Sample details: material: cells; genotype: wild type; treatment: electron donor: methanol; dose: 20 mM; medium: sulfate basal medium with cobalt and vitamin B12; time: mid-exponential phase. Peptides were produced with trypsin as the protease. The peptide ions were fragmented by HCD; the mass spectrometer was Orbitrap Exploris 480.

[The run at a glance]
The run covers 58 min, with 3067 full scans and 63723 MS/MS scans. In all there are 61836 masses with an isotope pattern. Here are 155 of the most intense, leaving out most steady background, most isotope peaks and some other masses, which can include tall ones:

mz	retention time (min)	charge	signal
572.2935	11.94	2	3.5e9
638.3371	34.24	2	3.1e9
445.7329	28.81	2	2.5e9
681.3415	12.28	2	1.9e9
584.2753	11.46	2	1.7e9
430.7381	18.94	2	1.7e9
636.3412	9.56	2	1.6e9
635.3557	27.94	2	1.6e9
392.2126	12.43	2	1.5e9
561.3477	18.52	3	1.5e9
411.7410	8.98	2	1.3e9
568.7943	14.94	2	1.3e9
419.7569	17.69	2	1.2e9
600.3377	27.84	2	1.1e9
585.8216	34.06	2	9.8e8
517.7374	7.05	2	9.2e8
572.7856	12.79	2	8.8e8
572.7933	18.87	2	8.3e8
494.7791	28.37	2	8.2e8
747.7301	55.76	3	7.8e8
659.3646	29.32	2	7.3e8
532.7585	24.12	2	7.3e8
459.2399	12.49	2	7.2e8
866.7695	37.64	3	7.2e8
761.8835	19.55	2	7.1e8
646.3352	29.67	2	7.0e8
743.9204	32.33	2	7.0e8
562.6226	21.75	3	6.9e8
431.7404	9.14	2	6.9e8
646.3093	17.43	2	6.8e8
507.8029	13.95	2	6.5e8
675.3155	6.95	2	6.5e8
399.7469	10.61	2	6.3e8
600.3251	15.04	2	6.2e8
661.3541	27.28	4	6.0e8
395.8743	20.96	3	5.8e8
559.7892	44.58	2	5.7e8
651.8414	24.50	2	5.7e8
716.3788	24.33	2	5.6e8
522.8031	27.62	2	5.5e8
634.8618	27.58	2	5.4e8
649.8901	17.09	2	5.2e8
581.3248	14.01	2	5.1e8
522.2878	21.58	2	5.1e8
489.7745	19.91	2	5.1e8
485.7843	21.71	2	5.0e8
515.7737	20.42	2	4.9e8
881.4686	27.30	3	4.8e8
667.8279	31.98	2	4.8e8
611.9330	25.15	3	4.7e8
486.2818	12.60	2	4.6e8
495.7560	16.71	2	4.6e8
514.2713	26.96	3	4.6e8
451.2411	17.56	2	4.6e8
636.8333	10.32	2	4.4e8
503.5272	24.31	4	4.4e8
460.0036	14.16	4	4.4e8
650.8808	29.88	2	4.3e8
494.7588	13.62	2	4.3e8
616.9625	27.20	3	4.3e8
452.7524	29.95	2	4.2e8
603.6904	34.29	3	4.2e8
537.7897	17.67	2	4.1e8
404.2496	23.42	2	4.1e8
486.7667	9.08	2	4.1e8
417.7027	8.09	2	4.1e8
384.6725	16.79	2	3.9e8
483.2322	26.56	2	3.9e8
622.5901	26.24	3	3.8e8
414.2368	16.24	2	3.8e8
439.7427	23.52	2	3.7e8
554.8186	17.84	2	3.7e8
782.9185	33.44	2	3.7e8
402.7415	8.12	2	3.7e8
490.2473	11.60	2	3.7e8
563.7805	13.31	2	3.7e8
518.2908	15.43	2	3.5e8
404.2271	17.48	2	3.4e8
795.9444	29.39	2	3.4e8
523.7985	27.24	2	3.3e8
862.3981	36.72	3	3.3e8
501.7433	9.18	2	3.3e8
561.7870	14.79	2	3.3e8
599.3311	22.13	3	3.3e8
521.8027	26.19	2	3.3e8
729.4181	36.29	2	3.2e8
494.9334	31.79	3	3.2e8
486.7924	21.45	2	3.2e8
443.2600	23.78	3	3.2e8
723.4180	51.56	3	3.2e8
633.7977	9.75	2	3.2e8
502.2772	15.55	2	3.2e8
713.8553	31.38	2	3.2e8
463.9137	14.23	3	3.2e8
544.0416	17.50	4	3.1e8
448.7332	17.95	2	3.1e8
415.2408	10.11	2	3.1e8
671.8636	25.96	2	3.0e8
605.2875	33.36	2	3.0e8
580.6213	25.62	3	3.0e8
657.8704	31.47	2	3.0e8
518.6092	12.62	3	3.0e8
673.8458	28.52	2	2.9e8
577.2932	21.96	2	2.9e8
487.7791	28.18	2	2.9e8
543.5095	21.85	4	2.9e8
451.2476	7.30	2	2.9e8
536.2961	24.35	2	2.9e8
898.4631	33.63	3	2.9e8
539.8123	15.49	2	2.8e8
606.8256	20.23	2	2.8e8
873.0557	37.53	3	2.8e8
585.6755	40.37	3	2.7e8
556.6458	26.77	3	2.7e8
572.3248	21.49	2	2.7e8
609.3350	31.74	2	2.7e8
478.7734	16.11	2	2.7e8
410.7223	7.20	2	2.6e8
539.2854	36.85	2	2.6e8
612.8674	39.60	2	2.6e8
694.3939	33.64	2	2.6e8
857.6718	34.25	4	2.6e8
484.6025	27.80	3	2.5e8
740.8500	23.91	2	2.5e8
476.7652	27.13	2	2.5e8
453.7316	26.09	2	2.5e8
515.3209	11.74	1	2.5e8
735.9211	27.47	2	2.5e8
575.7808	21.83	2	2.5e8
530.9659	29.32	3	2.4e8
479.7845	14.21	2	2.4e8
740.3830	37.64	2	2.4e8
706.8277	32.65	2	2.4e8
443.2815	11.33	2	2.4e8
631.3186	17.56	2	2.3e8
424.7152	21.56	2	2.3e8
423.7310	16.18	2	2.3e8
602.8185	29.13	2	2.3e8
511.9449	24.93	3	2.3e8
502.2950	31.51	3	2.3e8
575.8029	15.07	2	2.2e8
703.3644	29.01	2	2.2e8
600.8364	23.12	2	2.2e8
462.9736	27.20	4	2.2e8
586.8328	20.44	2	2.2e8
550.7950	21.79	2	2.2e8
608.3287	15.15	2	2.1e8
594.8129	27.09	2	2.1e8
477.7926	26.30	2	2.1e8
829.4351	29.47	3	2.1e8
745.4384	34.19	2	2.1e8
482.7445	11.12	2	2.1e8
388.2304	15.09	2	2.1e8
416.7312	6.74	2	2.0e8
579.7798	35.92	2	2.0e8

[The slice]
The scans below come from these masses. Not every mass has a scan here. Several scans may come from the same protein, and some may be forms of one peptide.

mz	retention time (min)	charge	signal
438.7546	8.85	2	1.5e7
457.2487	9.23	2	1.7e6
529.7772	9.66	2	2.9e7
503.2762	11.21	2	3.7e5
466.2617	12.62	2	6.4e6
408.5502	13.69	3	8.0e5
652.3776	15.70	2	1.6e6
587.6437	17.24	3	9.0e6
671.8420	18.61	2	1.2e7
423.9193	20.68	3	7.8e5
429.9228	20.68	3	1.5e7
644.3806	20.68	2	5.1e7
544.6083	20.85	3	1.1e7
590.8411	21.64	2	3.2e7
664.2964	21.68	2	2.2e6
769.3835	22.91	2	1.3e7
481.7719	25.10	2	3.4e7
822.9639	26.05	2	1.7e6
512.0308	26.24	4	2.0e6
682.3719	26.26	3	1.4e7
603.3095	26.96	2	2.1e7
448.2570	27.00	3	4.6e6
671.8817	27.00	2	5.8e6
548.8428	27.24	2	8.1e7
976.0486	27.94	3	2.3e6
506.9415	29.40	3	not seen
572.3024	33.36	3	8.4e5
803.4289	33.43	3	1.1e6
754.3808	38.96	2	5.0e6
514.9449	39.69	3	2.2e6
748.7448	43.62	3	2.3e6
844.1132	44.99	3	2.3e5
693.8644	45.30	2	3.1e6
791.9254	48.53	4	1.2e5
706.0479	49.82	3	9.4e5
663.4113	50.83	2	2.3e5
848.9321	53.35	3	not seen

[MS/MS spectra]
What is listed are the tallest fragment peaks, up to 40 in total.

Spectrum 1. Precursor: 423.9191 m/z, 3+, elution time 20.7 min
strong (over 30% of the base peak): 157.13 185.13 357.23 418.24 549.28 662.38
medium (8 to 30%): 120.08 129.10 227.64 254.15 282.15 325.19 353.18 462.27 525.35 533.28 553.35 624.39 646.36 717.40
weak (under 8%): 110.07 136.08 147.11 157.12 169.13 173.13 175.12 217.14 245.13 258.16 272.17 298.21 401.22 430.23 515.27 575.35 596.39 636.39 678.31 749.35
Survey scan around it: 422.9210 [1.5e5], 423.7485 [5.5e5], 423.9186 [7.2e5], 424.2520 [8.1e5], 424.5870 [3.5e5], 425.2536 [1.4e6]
Fragment annotation:
y1-H2O: 129.10
y1: 147.11
b4²⁺: 227.64
b2: 258.16
b3: 357.23
precursor-NH3³⁺: 418.24
y5-H2O: 515.27
a5: 525.35
y5: 533.28
b5: 553.35
a6: 596.39
b6: 624.39
y6: 646.36
y7: 717.40
Shortlist:
1. TRVPVALMT(-h2o)TAK: possible, 45%
2. TRVPVALMTT(-h2o)AK: possible, 40%
These differ only in where the modification sits.
Protein: Acyl-CoA dehydrogenase (C3Y92_01775, A0A4P6HGH3, Solidesulfovibrio carbinolicus)

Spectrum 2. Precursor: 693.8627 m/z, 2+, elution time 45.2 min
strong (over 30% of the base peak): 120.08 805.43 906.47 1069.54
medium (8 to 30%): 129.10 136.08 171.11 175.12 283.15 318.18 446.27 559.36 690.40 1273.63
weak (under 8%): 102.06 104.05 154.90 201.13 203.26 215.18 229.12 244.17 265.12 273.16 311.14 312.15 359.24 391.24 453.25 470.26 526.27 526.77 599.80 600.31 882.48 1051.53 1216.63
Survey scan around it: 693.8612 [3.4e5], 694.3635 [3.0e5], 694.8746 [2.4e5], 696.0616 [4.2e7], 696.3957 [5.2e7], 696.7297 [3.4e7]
Fragment annotation:
immonium M: 104.05
immonium F: 120.08
immonium Y: 136.08
b2: 171.11
y1: 175.12
int(LS): 201.13
int(YT): 265.12
b3: 318.18
y3: 359.24
y4: 446.27
y9-H2O²⁺: 526.27
y9-H2O²⁺ M+1: 526.77
y5: 559.36
y10-H2O²⁺: 599.80
y6: 690.40
y7: 805.43
y8: 906.47
y9-H2O: 1051.53
y9: 1069.54
y11: 1273.63
Shortlist:
1. LGFYTDMLSALR: confident, 99%
Protein: Cyclic dehypoxanthine futalosine synthase (mqnC, A0A4V0YQV2, Solidesulfovibrio carbinolicus)

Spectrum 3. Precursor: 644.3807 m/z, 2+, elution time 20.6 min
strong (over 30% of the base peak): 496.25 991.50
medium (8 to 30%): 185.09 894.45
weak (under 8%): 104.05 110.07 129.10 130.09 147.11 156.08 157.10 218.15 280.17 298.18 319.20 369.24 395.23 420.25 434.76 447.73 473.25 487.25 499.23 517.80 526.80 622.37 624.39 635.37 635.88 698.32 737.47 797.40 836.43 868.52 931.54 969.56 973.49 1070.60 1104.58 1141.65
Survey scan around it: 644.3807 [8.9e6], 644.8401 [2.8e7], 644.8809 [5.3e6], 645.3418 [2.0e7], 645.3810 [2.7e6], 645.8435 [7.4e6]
Fragment annotation:
immonium M: 104.05
y1-H2O: 129.10
y1-NH3: 130.09
y1: 147.11
y2: 218.15
y3: 319.20
b7²⁺: 369.24
y4: 420.25
b8²⁺: 434.76
b10-H2O²⁺: 526.80
b6: 624.39
precursor-H2O²⁺: 635.37
precursor-NH3²⁺: 635.88
b7: 737.47
b8: 868.52
y9: 931.54
b9: 969.56
b10: 1070.60
b11: 1141.65
Shortlist:
1. TRVPVALMTTAK: confident, 99%
Protein: Acyl-CoA dehydrogenase (C3Y92_01775, A0A4P6HGH3, Solidesulfovibrio carbinolicus)
Another precursor seems to contribute: SPIPPVAQAASGGH (2+), giving y1 156.08, b2 185.09, b3 298.18, b4 395.23, y6 499.23, y8 698.32, y9 797.40, y10 894.45, y11 991.50, y12 1104.58

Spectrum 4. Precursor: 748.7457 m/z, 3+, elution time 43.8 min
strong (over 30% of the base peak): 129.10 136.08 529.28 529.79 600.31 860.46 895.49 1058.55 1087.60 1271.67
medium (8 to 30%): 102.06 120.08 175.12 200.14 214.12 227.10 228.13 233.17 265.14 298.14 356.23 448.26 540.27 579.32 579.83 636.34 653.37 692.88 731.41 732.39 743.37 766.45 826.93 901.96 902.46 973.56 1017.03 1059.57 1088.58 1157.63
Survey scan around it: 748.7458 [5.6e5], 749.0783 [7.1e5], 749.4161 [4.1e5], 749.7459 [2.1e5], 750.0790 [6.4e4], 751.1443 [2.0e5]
Fragment annotation:
immonium E: 102.06
immonium F: 120.08
immonium Y: 136.08
y1: 175.12
int(VQ-CO): 200.14
int(VN): 214.12
int(PE): 227.10
int(VQ): 228.13
y5²⁺: 265.14
int(PEA): 298.14
b3: 356.23
y5: 529.28
b9²⁺: 529.79
int(PEAIE): 540.27
b10²⁺: 579.32
y6: 600.31
b11²⁺: 636.34
b6: 653.37
b12²⁺: 692.88
b7: 766.45
y8: 860.46
b8: 895.49
y9: 973.56
b9: 1058.55
y10: 1087.60
b10: 1157.63
b11: 1271.67
Shortlist:
1. KVQPEAIEYVNLLFAPEAGR: confident, 99%
Protein: Acyl-CoA dehydrogenase (C3Y92_01775, A0A4P6HGH3, Solidesulfovibrio carbinolicus)

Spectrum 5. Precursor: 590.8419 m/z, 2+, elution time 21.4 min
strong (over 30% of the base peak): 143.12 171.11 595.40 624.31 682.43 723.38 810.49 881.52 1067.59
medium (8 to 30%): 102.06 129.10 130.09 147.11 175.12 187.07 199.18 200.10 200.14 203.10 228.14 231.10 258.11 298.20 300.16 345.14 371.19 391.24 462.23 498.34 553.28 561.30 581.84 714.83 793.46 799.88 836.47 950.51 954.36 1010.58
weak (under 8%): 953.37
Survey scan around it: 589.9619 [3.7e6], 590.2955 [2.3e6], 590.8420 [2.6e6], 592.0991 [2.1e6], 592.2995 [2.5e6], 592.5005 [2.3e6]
Fragment annotation:
immonium E: 102.06
a2: 143.12
b2: 171.11
y1: 175.12
int(GE): 187.07
int(AQ): 200.10
int(GEA): 258.11
y5²⁺: 298.20
b3: 300.16
b4: 371.19
y4: 498.34
precursor-H2O²⁺: 581.84
y5: 595.40
y6: 682.43
y7-NH3: 793.46
y7: 810.49
y8: 881.52
y9: 1010.58
y10: 1067.59
Shortlist:
1. IGEAQSPPLIR: confident, 99%
Protein: (4Fe-4S)-binding protein (C3Y92_04250, A0A4P6HHA3, Solidesulfovibrio carbinolicus)
Another precursor seems to contribute: TENIVANYTR (2+), giving b2 231.10, b3 345.14, y4 553.28, y5 624.31, y6 723.38, y7 836.47, y8 950.51

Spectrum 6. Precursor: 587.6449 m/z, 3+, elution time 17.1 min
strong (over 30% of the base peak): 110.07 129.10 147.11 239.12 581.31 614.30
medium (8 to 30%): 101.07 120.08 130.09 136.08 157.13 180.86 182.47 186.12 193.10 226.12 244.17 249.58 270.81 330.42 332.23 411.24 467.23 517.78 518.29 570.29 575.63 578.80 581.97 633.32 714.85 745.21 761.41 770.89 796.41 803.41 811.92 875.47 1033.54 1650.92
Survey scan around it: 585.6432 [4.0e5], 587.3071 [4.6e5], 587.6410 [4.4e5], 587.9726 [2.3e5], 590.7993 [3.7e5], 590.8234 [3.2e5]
Fragment annotation:
immonium H: 110.07
immonium F: 120.08
y1-H2O: 129.10
y1-NH3: 130.09
y1: 147.11
int(GK): 186.12
b2: 239.12
y3: 332.23
b4: 467.23
precursor-H2O³⁺: 581.31
b5: 614.30
y6: 633.32
b13²⁺: 714.85
b7-H2O: 796.41
y15-NH3²⁺: 803.41
y15²⁺: 811.92
y8: 875.47
y10: 1033.54
Shortlist:
1. HTLDFLSANKDADGKK at M+1: confident, 99%
Protein: Acyl-CoA dehydrogenase (C3Y92_01775, A0A4P6HGH3, Solidesulfovibrio carbinolicus)

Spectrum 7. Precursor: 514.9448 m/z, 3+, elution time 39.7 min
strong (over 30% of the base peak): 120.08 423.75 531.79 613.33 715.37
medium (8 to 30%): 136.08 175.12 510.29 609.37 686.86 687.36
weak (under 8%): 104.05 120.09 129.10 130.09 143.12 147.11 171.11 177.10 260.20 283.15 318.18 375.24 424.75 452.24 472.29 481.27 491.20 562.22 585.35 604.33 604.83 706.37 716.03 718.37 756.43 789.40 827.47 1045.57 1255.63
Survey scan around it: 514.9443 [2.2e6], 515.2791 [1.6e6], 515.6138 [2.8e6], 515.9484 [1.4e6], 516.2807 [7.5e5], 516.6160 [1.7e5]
Relative to scan 2, the neutral mass is about 156.10 Da heavier. Shared peaks include scan 2's b2, b3 and y1.
Fragment annotation:
immonium M: 104.05
immonium F: 120.08
immonium Y: 136.08
a2: 143.12
b2: 171.11
y1: 175.12
b3: 318.18
y7²⁺: 423.75
y8²⁺: 481.27
y9²⁺: 531.79
y5-NH3: 585.35
y10²⁺: 613.33
y11²⁺: 686.86
y11²⁺ M+1: 687.36
y12-H2O²⁺: 706.37
y12²⁺: 715.37
Shortlist:
1. LGFYTDMLSALRR: confident, 99%
Protein: Cyclic dehypoxanthine futalosine synthase (mqnC, A0A4V0YQV2, Solidesulfovibrio carbinolicus)

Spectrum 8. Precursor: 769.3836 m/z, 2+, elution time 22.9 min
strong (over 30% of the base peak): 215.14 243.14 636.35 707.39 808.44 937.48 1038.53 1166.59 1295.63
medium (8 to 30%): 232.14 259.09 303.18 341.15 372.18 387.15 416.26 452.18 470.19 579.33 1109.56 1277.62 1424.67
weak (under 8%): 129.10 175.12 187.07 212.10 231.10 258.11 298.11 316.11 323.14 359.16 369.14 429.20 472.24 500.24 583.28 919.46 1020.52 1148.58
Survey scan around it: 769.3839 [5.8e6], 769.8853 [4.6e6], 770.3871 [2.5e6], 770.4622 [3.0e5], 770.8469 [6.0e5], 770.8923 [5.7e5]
Fragment annotation:
y1: 175.12
int(EG): 187.07
a2: 215.14
int(TE): 231.10
y2: 232.14
b2: 243.14
int(EGA): 258.11
int(EE): 259.09
int(EEG-H2O): 298.11
y3: 303.18
int(EEG): 316.11
int(EGAT): 359.16
b3: 372.18
int(EEGA): 387.15
y4: 416.26
b4: 429.20
a5: 472.24
b5: 500.24
y5: 579.33
b6-H2O: 583.28
y6: 636.35
y7: 707.39
y8: 808.44
y9: 937.48
y10-H2O: 1020.52
y10: 1038.53
y11: 1109.56
y12-H2O: 1148.58
y12: 1166.59
y13-H2O: 1277.62
y13: 1295.63
y14: 1424.67
Shortlist:
1. IEEGATETAGYLAGR: confident, 99%
Protein: (4Fe-4S)-binding protein (C3Y92_04250, A0A4P6HHA3, Solidesulfovibrio carbinolicus)

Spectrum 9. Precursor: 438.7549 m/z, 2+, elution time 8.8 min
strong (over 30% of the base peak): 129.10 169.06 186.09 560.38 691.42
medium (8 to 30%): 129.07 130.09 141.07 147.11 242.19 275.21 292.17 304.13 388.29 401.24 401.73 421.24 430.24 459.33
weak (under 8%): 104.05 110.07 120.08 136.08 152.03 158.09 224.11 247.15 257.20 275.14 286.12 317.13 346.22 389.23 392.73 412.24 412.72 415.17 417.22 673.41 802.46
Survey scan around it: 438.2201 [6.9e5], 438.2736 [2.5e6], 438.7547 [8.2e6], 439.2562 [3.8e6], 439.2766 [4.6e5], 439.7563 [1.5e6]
Fragment annotation:
immonium M: 104.05
y1-H2O: 129.10
y1-NH3: 130.09
y1: 147.11
a2: 158.09
b2-NH3: 169.06
b2: 186.09
int(LK): 242.19
y2-H2O: 257.20
y2: 275.21
int(MTA-H2O): 286.12
int(MTA): 304.13
b3: 317.13
y6²⁺: 346.22
y3: 388.29
y7-H2O²⁺: 401.24
y7-NH3²⁺: 401.73
int(MTAL): 417.22
precursor-NH3²⁺: 430.24
y4: 459.33
y5: 560.38
y6-H2O: 673.41
y6: 691.42
y7-NH3: 802.46
Shortlist:
1. GQMTALKK: confident, 99%
Protein: Acyl-CoA dehydrogenase (C3Y92_01775, A0A4P6HGH3, Solidesulfovibrio carbinolicus)

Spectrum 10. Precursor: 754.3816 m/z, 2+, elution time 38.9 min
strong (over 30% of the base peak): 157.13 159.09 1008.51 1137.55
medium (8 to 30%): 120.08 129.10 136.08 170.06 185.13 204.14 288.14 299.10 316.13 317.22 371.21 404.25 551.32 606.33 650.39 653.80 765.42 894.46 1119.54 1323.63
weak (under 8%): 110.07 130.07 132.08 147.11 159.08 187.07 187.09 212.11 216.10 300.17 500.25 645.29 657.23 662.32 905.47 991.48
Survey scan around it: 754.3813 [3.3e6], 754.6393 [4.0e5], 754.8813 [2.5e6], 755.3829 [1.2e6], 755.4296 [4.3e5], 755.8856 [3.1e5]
Fragment annotation:
immonium F: 120.08
y1-H2O: 129.10
y1: 147.11
a2: 157.13
immonium W: 159.09
b2: 185.13
y2: 204.14
int(WE-CO): 288.14
int(LW): 300.17
int(WE): 316.13
y3: 317.22
b3: 371.21
y4: 404.25
b4: 500.25
y5: 551.32
y6: 650.39
y11-NH3²⁺: 653.80
y11²⁺: 662.32
y7: 765.42
y8: 894.46
y9-NH3: 991.48
y9: 1008.51
y10-H2O: 1119.54
y10: 1137.55
y11: 1323.63
Shortlist:
1. ALWENEDVFSLGK: confident, 99%
Protein: Cyclic dehypoxanthine futalosine synthase (mqnC, A0A4V0YQV2, Solidesulfovibrio carbinolicus)

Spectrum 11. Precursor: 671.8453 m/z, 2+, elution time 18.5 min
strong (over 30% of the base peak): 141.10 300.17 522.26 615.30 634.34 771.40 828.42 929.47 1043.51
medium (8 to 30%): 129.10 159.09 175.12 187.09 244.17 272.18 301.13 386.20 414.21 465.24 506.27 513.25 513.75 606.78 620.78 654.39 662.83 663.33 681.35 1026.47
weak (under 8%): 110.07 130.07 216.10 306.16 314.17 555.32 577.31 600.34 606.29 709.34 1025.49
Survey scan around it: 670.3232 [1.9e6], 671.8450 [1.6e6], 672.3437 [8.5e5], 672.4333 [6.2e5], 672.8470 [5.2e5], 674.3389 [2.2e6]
Fragment annotation:
immonium H: 110.07
immonium W: 159.09
y1: 175.12
int(NT): 216.10
a2: 272.18
b2: 300.17
int(WN): 301.13
y2: 306.16
y7²⁺: 386.20
b3: 414.21
y9²⁺: 465.24
y4: 506.27
y10-H2O²⁺: 513.25
y10-NH3²⁺: 513.75
y10²⁺: 522.26
y5: 577.31
y11-H2O²⁺: 606.29
y11-NH3²⁺: 606.78
y11²⁺: 615.30
y6: 634.34
precursor-H2O²⁺: 662.83
precursor-NH3²⁺: 663.33
a6: 681.35
b6: 709.34
y7: 771.40
y8: 828.42
y9: 929.47
y10-H2O: 1025.49
y10: 1043.51
Shortlist:
1. LWNTGHGATVMR: confident, 99%
Protein: Acyl-CoA dehydrogenase (C3Y92_01775, A0A4P6HGH3, Solidesulfovibrio carbinolicus)

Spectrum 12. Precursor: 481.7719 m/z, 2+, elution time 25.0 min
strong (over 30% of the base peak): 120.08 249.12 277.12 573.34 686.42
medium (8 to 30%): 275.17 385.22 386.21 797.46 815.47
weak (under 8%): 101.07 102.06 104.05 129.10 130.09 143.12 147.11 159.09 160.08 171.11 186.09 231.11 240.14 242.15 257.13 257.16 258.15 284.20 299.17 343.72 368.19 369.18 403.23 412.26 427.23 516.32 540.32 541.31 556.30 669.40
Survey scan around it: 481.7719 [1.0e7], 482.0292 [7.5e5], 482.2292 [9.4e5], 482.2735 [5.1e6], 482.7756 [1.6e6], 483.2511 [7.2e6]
Fragment annotation:
immonium Q: 101.07
immonium E: 102.06
immonium F: 120.08
y1-H2O: 129.10
y1-NH3: 130.09
int(LG-CO): 143.12
y1: 147.11
int(LG): 171.11
int(LQ): 242.15
a2: 249.12
int(QQ): 257.13
y2-H2O: 257.16
y2-NH3: 258.15
y2: 275.17
b2: 277.12
int(LGL): 284.20
int(GLQ): 299.17
y6²⁺: 343.72
y3-H2O: 385.22
y3-NH3: 386.21
y3: 403.23
int(LGLQ): 412.26
int(GLQQ): 427.23
y4: 516.32
y5: 573.34
y6-NH3: 669.40
y6: 686.42
y7-H2O: 797.46
y7: 815.47
Shortlist:
1. FELGLQQK: confident, 99%
Protein: Acyl-CoA dehydrogenase (C3Y92_01775, A0A4P6HGH3, Solidesulfovibrio carbinolicus)

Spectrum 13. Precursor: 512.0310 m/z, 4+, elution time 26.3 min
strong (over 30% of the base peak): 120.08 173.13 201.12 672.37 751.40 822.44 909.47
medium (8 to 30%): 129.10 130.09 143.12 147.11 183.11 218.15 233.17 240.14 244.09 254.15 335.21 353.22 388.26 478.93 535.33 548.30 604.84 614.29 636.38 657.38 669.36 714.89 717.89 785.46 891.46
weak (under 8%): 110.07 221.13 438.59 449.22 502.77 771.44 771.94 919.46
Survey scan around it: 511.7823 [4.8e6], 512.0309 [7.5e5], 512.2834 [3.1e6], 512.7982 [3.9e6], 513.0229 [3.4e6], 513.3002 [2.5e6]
Fragment annotation:
immonium F: 120.08
y1-H2O: 129.10
y1-NH3: 130.09
y1: 147.11
y2-NH3: 201.12
y2: 218.15
a2: 233.17
y13³⁺: 438.59
y13²⁺: 657.38
y14²⁺: 714.89
y15²⁺: 771.44
y15²⁺ M+1: 771.94
Shortlist:
1. LFDQLDPTEKAKDAALAAK: probable, 90%
Protein: Acyl-CoA dehydrogenase (C3Y92_01775, A0A4P6HGH3, Solidesulfovibrio carbinolicus)
Another precursor seems to contribute: LSADTFGLAK (2+), giving y4 388.26, y5 535.33, y6 636.38, y7 751.40, y8 822.44, y9 909.47

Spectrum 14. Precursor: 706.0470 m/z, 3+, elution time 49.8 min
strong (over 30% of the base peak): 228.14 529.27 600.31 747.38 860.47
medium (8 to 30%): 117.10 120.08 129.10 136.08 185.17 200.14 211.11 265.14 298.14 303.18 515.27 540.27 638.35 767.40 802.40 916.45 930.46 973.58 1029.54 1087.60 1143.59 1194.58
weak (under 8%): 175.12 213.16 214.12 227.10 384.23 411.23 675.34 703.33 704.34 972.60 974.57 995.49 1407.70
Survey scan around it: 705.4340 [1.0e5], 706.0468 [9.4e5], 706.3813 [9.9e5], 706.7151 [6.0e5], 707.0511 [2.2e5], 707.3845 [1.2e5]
Compared with scan 4, the neutral mass is about 128.10 Da lighter. Shared peaks include that scan's y1, y5, y5²⁺, y6, y8 and y10. Moved by the same mass: that scan's b3 to 228.14 (b2 here), b7 to 638.35 (b6 here), b8 to 767.40 (b7 here), b9 to 930.46 (b8 here), b10 to 1029.54 (b9 here).
Fragment annotation:
immonium F: 120.08
immonium Y: 136.08
y1: 175.12
a2: 200.14
b2-NH3: 211.11
int(VN): 214.12
int(PE): 227.10
b2: 228.14
y5²⁺: 265.14
int(PEA): 298.14
y3: 303.18
int(PEAI): 411.23
y5: 529.27
int(PEAIE): 540.27
y6: 600.31
b6: 638.35
int(PEAIEY): 703.33
y7: 747.38
b7: 767.40
y8: 860.47
b8: 930.46
b9: 1029.54
y10: 1087.60
Shortlist:
1. VQPEAIEYVNLLFAPEAGR: confident, 99%
Protein: Acyl-CoA dehydrogenase (C3Y92_01775, A0A4P6HGH3, Solidesulfovibrio carbinolicus)

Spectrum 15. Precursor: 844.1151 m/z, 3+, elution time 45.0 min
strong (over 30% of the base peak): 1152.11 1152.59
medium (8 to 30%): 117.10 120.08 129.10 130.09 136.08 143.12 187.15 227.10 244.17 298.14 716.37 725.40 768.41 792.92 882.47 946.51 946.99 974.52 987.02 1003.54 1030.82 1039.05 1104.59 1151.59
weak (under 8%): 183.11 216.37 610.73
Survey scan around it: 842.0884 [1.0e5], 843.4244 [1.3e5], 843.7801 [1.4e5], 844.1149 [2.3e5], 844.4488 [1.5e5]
Fragment annotation:
immonium F: 120.08
immonium Y: 136.08
int(PEA): 298.14
y16²⁺: 882.47
y17²⁺: 946.99
y18²⁺: 1003.54
y19²⁺: 1039.05
y21²⁺: 1152.11
Shortlist:
1. VQPEAIEYVN(deam)LLFAPEAGRDAAR: likely, 70%
2. anything else: unlikely, 30%
Protein: Acyl-CoA dehydrogenase (C3Y92_01775, A0A4P6HGH3, Solidesulfovibrio carbinolicus), if the peptide is right

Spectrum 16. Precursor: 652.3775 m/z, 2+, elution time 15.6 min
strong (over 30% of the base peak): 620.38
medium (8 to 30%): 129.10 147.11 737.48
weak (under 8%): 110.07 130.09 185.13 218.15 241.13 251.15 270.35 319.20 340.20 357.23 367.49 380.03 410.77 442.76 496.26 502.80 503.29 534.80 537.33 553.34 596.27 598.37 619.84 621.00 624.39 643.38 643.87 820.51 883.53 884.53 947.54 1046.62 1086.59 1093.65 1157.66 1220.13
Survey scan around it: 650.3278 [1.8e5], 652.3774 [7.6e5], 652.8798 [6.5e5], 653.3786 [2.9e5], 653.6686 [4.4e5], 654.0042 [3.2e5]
Relative to scan 3, the neutral mass is about 15.99 Da heavier. Recurring here: scan 3's b6, b7, y1, y2 and y3. Shifted by that mass, divided by the ion's charge: that scan's b8 to 884.53, b8²⁺ to 442.76, b10 to 1086.59, b11 to 1157.66, y9 to 947.54.
Fragment annotation:
y1-H2O: 129.10
y1-NH3: 130.09
y1: 147.11
y2: 218.15
b2-NH3: 241.13
y3: 319.20
b3-NH3: 340.20
b3: 357.23
b8²⁺: 442.76
y5-CH4SO: 503.29
b10-H2O²⁺: 534.80
b5: 553.34
precursor-CH4SO²⁺: 620.38
b6: 624.39
precursor-H2O²⁺: 643.38
precursor-NH3²⁺: 643.87
b7: 737.48
b8-CH4SO: 820.51
y9-CH4SO: 883.53
b8: 884.53
y9: 947.54
y10: 1046.62
b10: 1086.59
b11-CH4SO: 1093.65
b11: 1157.66
Shortlist:
1. TRVPVALM(ox)TTAK: confident, 99%
Protein: Acyl-CoA dehydrogenase (C3Y92_01775, A0A4P6HGH3, Solidesulfovibrio carbinolicus)

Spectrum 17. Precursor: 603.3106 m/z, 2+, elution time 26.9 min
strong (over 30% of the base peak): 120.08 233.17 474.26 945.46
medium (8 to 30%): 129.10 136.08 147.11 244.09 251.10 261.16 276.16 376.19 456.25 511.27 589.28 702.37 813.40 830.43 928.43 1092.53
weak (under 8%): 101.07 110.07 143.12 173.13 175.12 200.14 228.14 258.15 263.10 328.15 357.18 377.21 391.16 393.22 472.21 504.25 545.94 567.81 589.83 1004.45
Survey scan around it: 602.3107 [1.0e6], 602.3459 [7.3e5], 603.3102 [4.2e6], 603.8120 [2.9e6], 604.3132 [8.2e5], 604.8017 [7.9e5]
Fragment annotation:
immonium Q: 101.07
immonium F: 120.08
y1-H2O: 129.10
y1: 147.11
a2: 233.17
int(DQ): 244.09
y2-H2O: 258.15
b2: 261.16
int(FD): 263.10
y2: 276.16
int(PTE): 328.15
int(DQL): 357.18
b3: 376.19
y3: 377.21
int(FDQ): 391.16
y4-H2O: 456.25
int(DQLD): 472.21
y4: 474.26
b4: 504.25
y5: 589.28
y6: 702.37
y7-NH3: 813.40
y7: 830.43
y8-NH3: 928.43
y8: 945.46
y9: 1092.53
Shortlist:
1. LFDQLDPTEK: confident, 99%
Protein: Acyl-CoA dehydrogenase (C3Y92_01775, A0A4P6HGH3, Solidesulfovibrio carbinolicus)

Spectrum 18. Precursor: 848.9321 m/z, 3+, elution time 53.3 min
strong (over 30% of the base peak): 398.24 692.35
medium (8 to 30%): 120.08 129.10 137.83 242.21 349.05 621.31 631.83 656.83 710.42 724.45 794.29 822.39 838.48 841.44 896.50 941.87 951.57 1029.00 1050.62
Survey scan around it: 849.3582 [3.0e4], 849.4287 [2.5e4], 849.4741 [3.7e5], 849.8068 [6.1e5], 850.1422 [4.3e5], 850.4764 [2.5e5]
Fragment annotation: none made
Shortlist: no confident match
A peptide near this m/z would explain some peaks: VVNGQTGEVLEDAALVLQAQLPPGK (3+), giving y4 398.24, y7 710.42, y8 838.48, y9 951.57, y10 1050.62

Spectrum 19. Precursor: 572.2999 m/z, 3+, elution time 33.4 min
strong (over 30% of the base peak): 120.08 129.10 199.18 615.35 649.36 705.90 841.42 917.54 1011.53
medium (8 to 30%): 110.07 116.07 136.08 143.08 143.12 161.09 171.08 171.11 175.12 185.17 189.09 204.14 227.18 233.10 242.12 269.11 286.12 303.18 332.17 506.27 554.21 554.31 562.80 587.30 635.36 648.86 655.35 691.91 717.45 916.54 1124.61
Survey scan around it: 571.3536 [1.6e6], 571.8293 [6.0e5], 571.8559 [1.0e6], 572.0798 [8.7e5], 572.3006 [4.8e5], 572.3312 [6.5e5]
Fragment annotation:
immonium H: 110.07
a2: 161.09
b2-H2O: 171.08
y1: 175.12
b2: 189.09
b3-H2O: 242.12
int(TMV): 332.17
y9²⁺: 506.27
y4: 554.31
y5: 655.35
y7: 841.42
y9: 1011.53
y10: 1124.61
Shortlist:
1. STATMVIGLGETIEHR: probable, 90%
Protein: Cyclic dehypoxanthine futalosine synthase (mqnC, A0A4V0YQV2, Solidesulfovibrio carbinolicus)

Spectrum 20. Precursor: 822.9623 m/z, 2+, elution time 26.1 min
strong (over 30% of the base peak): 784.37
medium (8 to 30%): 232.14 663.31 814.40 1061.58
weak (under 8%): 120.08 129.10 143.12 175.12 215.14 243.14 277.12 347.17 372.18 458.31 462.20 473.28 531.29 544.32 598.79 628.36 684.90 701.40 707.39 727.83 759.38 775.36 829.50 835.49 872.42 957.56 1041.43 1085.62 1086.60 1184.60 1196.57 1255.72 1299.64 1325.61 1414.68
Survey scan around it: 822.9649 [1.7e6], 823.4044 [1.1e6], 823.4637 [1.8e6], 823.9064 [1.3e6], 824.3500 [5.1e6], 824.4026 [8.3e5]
Relative to scan 12, this peptide measures about 682.38 Da heavier. Shared peaks include scan 12's b2. Shifted by that mass, divided by the ion's charge: that scan's y1 to 829.50 (y7 here), y2 to 957.56 (y8 here), y3 to 1085.62 (y9 here), y5 to 1255.72 (y11 here), y6²⁺ to 684.90 (y12²⁺ here).
Fragment annotation:
immonium F: 120.08
y1: 175.12
b2: 277.12
y4: 458.31
y11²⁺: 628.36
y12²⁺: 684.90
y6: 701.40
y7: 829.50
y8: 957.56
y9: 1085.62
y11: 1255.72
Shortlist:
1. FELGLQQKQDAVIR: probable, 90%
Protein: Acyl-CoA dehydrogenase (C3Y92_01775, A0A4P6HGH3, Solidesulfovibrio carbinolicus)
Another precursor seems to contribute: ENGFGRLPVVDDDGR (2+), giving y2 232.14, y3 347.17, y4 462.20, y7 775.36, y8 872.42, b12 1299.64, b13 1414.68

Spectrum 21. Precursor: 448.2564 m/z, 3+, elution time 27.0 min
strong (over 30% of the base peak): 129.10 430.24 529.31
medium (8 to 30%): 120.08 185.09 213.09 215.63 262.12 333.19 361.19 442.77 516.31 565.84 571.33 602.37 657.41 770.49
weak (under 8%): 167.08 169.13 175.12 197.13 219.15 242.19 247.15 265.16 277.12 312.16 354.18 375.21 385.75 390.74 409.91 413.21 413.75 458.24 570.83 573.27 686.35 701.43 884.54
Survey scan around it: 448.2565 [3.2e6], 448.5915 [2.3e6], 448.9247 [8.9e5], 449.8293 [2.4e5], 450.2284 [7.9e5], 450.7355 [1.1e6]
Fragment annotation:
immonium F: 120.08
int(PV-CO): 169.13
y1: 175.12
a2: 185.09
int(PV): 197.13
b2: 213.09
y4²⁺: 215.63
int(VF-CO): 219.15
int(LK): 242.19
int(VF): 247.15
int(FN): 262.12
y5²⁺: 265.16
b3: 312.16
y3: 333.19
int(VFN): 361.19
int(FNL): 375.21
y7²⁺: 385.75
y11³⁺: 409.91
y4-NH3: 413.21
y4: 430.24
y8²⁺: 442.77
int(PVFN): 458.24
y9²⁺: 516.31
y5: 529.31
y10²⁺: 565.84
b5: 573.27
y6: 657.41
b6: 686.35
y7: 770.49
y8: 884.54
Shortlist:
1. DPVFNLKVPASR: confident, 99%
Protein: Acyl-CoA dehydrogenase (C3Y92_01775, A0A4P6HGH3, Solidesulfovibrio carbinolicus)

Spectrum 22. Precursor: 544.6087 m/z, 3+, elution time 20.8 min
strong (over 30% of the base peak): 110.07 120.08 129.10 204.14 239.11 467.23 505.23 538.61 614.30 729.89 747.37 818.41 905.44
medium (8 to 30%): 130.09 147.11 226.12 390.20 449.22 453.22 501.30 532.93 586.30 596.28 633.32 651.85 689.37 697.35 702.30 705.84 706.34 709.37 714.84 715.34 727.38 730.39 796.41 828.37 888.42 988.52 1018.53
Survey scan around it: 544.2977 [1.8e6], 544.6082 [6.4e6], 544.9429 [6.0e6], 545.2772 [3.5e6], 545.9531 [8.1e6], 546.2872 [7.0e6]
Fragment annotation:
immonium H: 110.07
immonium F: 120.08
y1-H2O: 129.10
y1-NH3: 130.09
y1: 147.11
y2: 204.14
b2: 239.11
y4: 390.20
b4-H2O: 449.22
y9²⁺: 453.22
b4: 467.23
y5: 505.23
precursor-H2O³⁺: 538.61
a5: 586.30
b5-H2O: 596.28
b5: 614.30
y6: 633.32
y13²⁺: 697.35
b13-H2O²⁺: 705.84
b13-NH3²⁺: 706.34
b6-H2O: 709.37
b13²⁺: 714.84
b13²⁺ M+1: 715.34
b6: 727.38
y7: 747.37
b7-H2O: 796.41
y8: 818.41
y9-NH3: 888.42
y9: 905.44
y10: 1018.53
Shortlist:
1. HTLDFLSANKDADGK: confident, 99%
Protein: Acyl-CoA dehydrogenase (C3Y92_01775, A0A4P6HGH3, Solidesulfovibrio carbinolicus)

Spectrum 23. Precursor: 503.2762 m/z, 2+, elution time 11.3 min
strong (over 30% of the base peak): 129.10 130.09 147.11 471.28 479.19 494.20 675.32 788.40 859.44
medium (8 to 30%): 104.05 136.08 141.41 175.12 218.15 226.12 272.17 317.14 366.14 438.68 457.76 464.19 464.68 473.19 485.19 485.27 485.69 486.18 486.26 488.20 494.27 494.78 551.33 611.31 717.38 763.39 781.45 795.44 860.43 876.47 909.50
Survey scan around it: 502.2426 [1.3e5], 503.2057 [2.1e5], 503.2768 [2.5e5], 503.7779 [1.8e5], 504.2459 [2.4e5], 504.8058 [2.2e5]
Fragment annotation: none made
Shortlist: not identified

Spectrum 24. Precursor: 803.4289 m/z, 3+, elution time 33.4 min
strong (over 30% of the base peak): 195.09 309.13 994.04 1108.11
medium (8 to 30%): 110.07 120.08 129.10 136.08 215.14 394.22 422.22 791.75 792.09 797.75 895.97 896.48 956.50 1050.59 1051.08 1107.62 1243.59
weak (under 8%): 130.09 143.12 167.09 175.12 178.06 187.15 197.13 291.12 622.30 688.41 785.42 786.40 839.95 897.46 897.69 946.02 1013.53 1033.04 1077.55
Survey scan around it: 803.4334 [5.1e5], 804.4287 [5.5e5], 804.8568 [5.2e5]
Fragment annotation:
immonium H: 110.07
immonium Y: 136.08
a2: 167.09
y1: 175.12
b2: 195.09
int(PV): 197.13
b3-H2O: 291.12
b3: 309.13
a4: 394.22
b4: 422.22
b8-NH3: 785.42
precursor-NH3³⁺: 797.75
y16²⁺: 895.97
y16²⁺ M+1: 896.48
y18²⁺: 994.04
y19²⁺: 1050.59
y19²⁺ M+1: 1051.08
y20²⁺: 1107.62
y20²⁺ M+1: 1108.11
Shortlist:
1. GHNLPVLAEIANDRVVAETYAR: possible, 60%
2. anything else: possible, 40%
Protein: (4Fe-4S)-binding protein (C3Y92_04250, A0A4P6HHA3, Solidesulfovibrio carbinolicus), if the peptide is right

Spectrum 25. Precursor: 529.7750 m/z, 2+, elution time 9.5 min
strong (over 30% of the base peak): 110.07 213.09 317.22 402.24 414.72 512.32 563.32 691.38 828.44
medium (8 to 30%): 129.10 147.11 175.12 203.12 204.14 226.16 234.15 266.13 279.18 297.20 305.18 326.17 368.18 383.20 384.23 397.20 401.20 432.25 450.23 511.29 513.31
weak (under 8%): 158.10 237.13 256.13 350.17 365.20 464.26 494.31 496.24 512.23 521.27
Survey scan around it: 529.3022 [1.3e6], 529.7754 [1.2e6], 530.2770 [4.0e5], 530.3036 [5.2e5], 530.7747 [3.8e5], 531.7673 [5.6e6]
Fragment annotation:
immonium H: 110.07
y1: 175.12
a2: 203.12
b3-H2O: 350.17
int(VHQ): 365.20
b3: 368.18
b7-H2O²⁺: 383.20
y7²⁺: 414.72
y4: 450.23
y8²⁺: 464.26
b4: 496.24
precursor-NH3²⁺: 521.27
y5: 563.32
y6: 691.38
y7: 828.44
Shortlist:
1. MVHQLSSTR: confident, 99%
Protein: Acyl-CoA dehydrogenase (C3Y92_01775, A0A4P6HGH3, Solidesulfovibrio carbinolicus)

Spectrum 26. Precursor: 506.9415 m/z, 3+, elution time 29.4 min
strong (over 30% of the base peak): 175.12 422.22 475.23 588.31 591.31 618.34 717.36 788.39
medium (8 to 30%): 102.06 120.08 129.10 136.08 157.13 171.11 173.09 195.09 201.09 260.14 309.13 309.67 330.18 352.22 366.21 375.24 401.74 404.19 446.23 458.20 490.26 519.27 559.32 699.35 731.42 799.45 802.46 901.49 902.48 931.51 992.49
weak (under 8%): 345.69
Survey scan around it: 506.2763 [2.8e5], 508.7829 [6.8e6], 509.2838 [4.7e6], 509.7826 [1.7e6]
Fragment annotation:
immonium E: 102.06
int(AE-CO): 173.09
y1: 175.12
b2: 195.09
int(AE): 201.09
b5²⁺: 260.14
b3: 309.13
b6²⁺: 309.67
b7²⁺: 366.21
b8²⁺: 401.74
y3: 404.19
b4: 422.22
y4-NH3: 458.20
y4: 475.23
b5: 519.27
y5: 588.31
b6: 618.34
y6-H2O: 699.35
y6: 717.36
b7: 731.42
y7: 788.39
b8: 802.46
y8: 901.49
b9: 931.51
Shortlist:
1. GHNLPVLAEIANDR: confident, 99%
Protein: (4Fe-4S)-binding protein (C3Y92_04250, A0A4P6HHA3, Solidesulfovibrio carbinolicus)

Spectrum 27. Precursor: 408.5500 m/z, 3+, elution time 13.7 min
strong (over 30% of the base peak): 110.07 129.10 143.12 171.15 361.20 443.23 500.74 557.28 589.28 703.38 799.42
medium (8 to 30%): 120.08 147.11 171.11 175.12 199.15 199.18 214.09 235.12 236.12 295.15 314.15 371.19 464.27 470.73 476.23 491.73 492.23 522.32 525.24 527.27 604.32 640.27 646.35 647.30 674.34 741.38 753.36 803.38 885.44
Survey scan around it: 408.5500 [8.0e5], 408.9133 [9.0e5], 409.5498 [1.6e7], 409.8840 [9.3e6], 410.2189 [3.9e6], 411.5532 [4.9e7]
Fragment annotation:
immonium H: 110.07
a2: 143.12
b2: 171.11
y1: 175.12
y8³⁺: 314.15
y8²⁺: 470.73
y9²⁺: 527.27
y6: 674.34
y7: 803.38
Shortlist:
1. GLLHEAGAHYR: probable, 90%
Protein: (4Fe-4S)-binding protein (C3Y92_04250, A0A4P6HHA3, Solidesulfovibrio carbinolicus)

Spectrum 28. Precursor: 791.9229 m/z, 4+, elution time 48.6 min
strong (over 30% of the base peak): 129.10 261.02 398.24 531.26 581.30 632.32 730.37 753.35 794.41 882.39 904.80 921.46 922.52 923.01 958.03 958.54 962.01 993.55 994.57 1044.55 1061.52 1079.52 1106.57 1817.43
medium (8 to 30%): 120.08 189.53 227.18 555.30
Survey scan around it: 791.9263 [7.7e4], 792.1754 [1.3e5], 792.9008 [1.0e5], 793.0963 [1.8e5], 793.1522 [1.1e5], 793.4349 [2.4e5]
Fragment annotation:
immonium F: 120.08
y1-H2O: 129.10
b12-H2O²⁺: 531.26
y12²⁺: 730.37
y7: 794.41
b10: 921.46
y16²⁺: 922.52
y17²⁺: 958.03
y17²⁺ M+1: 958.54
y18²⁺: 993.55
b12-H2O: 1061.52
b12: 1079.52
Shortlist:
1. VAASHPETGAASVAAGLTLWKHTLDFLSANK at M+1: possible, 60%
2. anything else: possible, 40%
Protein: Acyl-CoA dehydrogenase (C3Y92_01775, A0A4P6HGH3, Solidesulfovibrio carbinolicus), if the peptide is right

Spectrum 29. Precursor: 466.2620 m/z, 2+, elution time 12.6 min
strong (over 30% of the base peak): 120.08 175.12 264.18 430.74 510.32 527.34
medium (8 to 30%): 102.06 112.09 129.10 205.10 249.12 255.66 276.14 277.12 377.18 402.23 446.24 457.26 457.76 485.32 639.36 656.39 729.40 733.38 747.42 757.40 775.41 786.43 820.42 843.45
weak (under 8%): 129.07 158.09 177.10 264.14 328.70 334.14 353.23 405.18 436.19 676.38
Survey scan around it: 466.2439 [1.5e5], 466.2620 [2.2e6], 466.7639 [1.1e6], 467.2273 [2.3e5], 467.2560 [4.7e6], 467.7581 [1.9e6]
Fragment annotation:
immonium E: 102.06
immonium R-NH3: 112.09
immonium F: 120.08
b2: 129.07
y1-NH3: 158.09
y1: 175.12
int(GF-CO): 177.10
int(GF): 205.10
int(FE-CO): 249.12
y4-NH3²⁺: 255.66
y4²⁺: 264.18
b3: 276.14
int(FE): 277.12
y5²⁺: 328.70
int(GFE): 334.14
int(PVR): 353.23
a4: 377.18
y6²⁺: 402.23
b4: 405.18
y7²⁺: 430.74
precursor-H2O²⁺: 457.26
y4-NH3: 510.32
y4: 527.34
y5-NH3: 639.36
y5: 656.39
a7: 729.40
b7: 757.40
y6-NH3: 786.43
y7-NH3: 843.45
Shortlist:
1. AGFEPVRR: confident, 98%
Protein: Cyclic dehypoxanthine futalosine synthase (mqnC, A0A4V0YQV2, Solidesulfovibrio carbinolicus)

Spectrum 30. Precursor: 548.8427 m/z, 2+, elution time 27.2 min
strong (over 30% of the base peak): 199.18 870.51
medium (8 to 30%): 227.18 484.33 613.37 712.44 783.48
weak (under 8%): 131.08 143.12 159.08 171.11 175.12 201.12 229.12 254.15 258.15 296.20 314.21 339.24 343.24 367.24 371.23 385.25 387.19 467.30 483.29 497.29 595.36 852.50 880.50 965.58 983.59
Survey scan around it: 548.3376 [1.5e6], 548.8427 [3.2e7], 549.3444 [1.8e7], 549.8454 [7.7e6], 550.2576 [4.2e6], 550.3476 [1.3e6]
Fragment annotation:
int(SA-CO): 131.08
int(AV-CO): 143.12
int(SA): 159.08
int(AV): 171.11
y1: 175.12
a2: 199.18
int(LS): 201.12
b2: 227.18
int(VE): 229.12
int(SAV): 258.15
b3-H2O: 296.20
b3: 314.21
b4-H2O: 367.24
int(LSAV): 371.23
b4: 385.25
int(SAVE): 387.19
y4-NH3: 467.30
y9-H2O²⁺: 483.29
y4: 484.33
y5-H2O: 595.36
y5: 613.37
y6: 712.44
y7: 783.48
y8-H2O: 852.50
y8: 870.51
y9-H2O: 965.58
y9: 983.59
Shortlist:
1. LLSAVEPVIR: confident, 99%
Protein: Acyl-CoA dehydrogenase (C3Y92_01775, A0A4P6HGH3, Solidesulfovibrio carbinolicus)

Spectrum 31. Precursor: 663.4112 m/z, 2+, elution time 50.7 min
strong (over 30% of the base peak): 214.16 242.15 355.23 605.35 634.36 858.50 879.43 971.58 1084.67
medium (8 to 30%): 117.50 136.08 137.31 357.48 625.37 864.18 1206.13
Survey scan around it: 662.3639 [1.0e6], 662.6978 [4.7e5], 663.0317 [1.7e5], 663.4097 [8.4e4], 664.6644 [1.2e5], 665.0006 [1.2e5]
Fragment annotation:
a2: 214.16
b2: 242.15
b3: 355.23
y8: 858.50
y9: 971.58
y10: 1084.67
Shortlist:
1. LQILDVLELAAK: probable, 90%
Protein: Acyl-CoA dehydrogenase (C3Y92_01775, A0A4P6HGH3, Solidesulfovibrio carbinolicus)

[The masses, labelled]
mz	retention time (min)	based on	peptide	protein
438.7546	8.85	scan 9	GQMTALKK	Acyl-CoA dehydrogenase (A0A4P6HGH3)
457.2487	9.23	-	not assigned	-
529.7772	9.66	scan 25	MVHQLSSTR	Acyl-CoA dehydrogenase (A0A4P6HGH3)
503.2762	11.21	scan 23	not assigned	-
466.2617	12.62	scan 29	AGFEPVRR	mqnC
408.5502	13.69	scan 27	GLLHEAGAHYR	(4Fe-4S)-binding protein (A0A4P6HHA3)
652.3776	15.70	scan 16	TRVPVALM(ox)TTAK	Acyl-CoA dehydrogenase (A0A4P6HGH3)
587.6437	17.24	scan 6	HTLDFLSANKDADGKK at M+1	Acyl-CoA dehydrogenase (A0A4P6HGH3)
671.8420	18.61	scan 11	LWNTGHGATVMR	Acyl-CoA dehydrogenase (A0A4P6HGH3)
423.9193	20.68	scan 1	TRVPVALMT(-h2o)TAK (site uncertain)	Acyl-CoA dehydrogenase (A0A4P6HGH3)
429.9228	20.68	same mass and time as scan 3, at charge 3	TRVPVALMTTAK	Acyl-CoA dehydrogenase (A0A4P6HGH3)
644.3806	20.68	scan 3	TRVPVALMTTAK	Acyl-CoA dehydrogenase (A0A4P6HGH3)
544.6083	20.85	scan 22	HTLDFLSANKDADGK	Acyl-CoA dehydrogenase (A0A4P6HGH3)
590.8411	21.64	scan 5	IGEAQSPPLIR	(4Fe-4S)-binding protein (A0A4P6HHA3)
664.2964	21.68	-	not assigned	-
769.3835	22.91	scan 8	IEEGATETAGYLAGR	(4Fe-4S)-binding protein (A0A4P6HHA3)
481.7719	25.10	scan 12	FELGLQQK	Acyl-CoA dehydrogenase (A0A4P6HGH3)
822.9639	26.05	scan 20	FELGLQQKQDAVIR	Acyl-CoA dehydrogenase (A0A4P6HGH3)
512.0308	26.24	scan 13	LFDQLDPTEKAKDAALAAK	Acyl-CoA dehydrogenase (A0A4P6HGH3)
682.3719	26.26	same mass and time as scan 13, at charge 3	LFDQLDPTEKAKDAALAAK	Acyl-CoA dehydrogenase (A0A4P6HGH3)
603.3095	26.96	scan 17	LFDQLDPTEK	Acyl-CoA dehydrogenase (A0A4P6HGH3)
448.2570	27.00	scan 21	DPVFNLKVPASR	Acyl-CoA dehydrogenase (A0A4P6HGH3)
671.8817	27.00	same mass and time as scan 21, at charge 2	DPVFNLKVPASR	Acyl-CoA dehydrogenase (A0A4P6HGH3)
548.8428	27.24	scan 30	LLSAVEPVIR	Acyl-CoA dehydrogenase (A0A4P6HGH3)
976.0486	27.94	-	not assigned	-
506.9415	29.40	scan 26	GHNLPVLAEIANDR	(4Fe-4S)-binding protein (A0A4P6HHA3)
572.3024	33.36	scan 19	STATMVIGLGETIEHR	mqnC
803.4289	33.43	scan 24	GHNLPVLAEIANDRVVAETYAR (uncertain)	(4Fe-4S)-binding protein (A0A4P6HHA3), if the peptide is right
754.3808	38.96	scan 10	ALWENEDVFSLGK	mqnC
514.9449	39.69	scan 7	LGFYTDMLSALRR	mqnC
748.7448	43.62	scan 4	KVQPEAIEYVNLLFAPEAGR	Acyl-CoA dehydrogenase (A0A4P6HGH3)
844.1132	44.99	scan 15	VQPEAIEYVN(deam)LLFAPEAGRDAAR (uncertain)	Acyl-CoA dehydrogenase (A0A4P6HGH3), if the peptide is right
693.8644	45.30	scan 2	LGFYTDMLSALR	mqnC
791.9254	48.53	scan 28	VAASHPETGAASVAAGLTLWKHTLDFLSANK at M+1 (uncertain)	Acyl-CoA dehydrogenase (A0A4P6HGH3), if the peptide is right
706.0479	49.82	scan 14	VQPEAIEYVNLLFAPEAGR	Acyl-CoA dehydrogenase (A0A4P6HGH3)
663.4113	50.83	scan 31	LQILDVLELAAK	Acyl-CoA dehydrogenase (A0A4P6HGH3)
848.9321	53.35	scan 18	not assigned	-

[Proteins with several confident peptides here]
- Scans 1, 3, 4, 6, 9, 11, 12, 13, 14, 16, 17, 20, 21, 22, 25, 30 and 31: 15 peptides of Acyl-CoA dehydrogenase (C3Y92_01775, A0A4P6HGH3, Solidesulfovibrio carbinolicus). These scans cover residues 235-255, 284-305, 324-337, 358-376, 383-409, 441-452, 539-554 and 579-590 of its 682 residues. Scans 15 and 28 may belong here too.
- Scans 2, 7, 10, 19 and 29: 5 peptides of Cyclic dehypoxanthine futalosine synthase (mqnC, A0A4V0YQV2, Solidesulfovibrio carbinolicus). These scans cover residues 16-28, 110-122, 203-218 and 331-338 of its 347 residues.
- Scans 5, 8, 26 and 27: 4 peptides of (4Fe-4S)-binding protein (C3Y92_04250, A0A4P6HHA3, Solidesulfovibrio carbinolicus). These scans cover residues 136-150, 153-163, 249-262 and 272-282 of its 305 residues. Scan 24 may belong here too.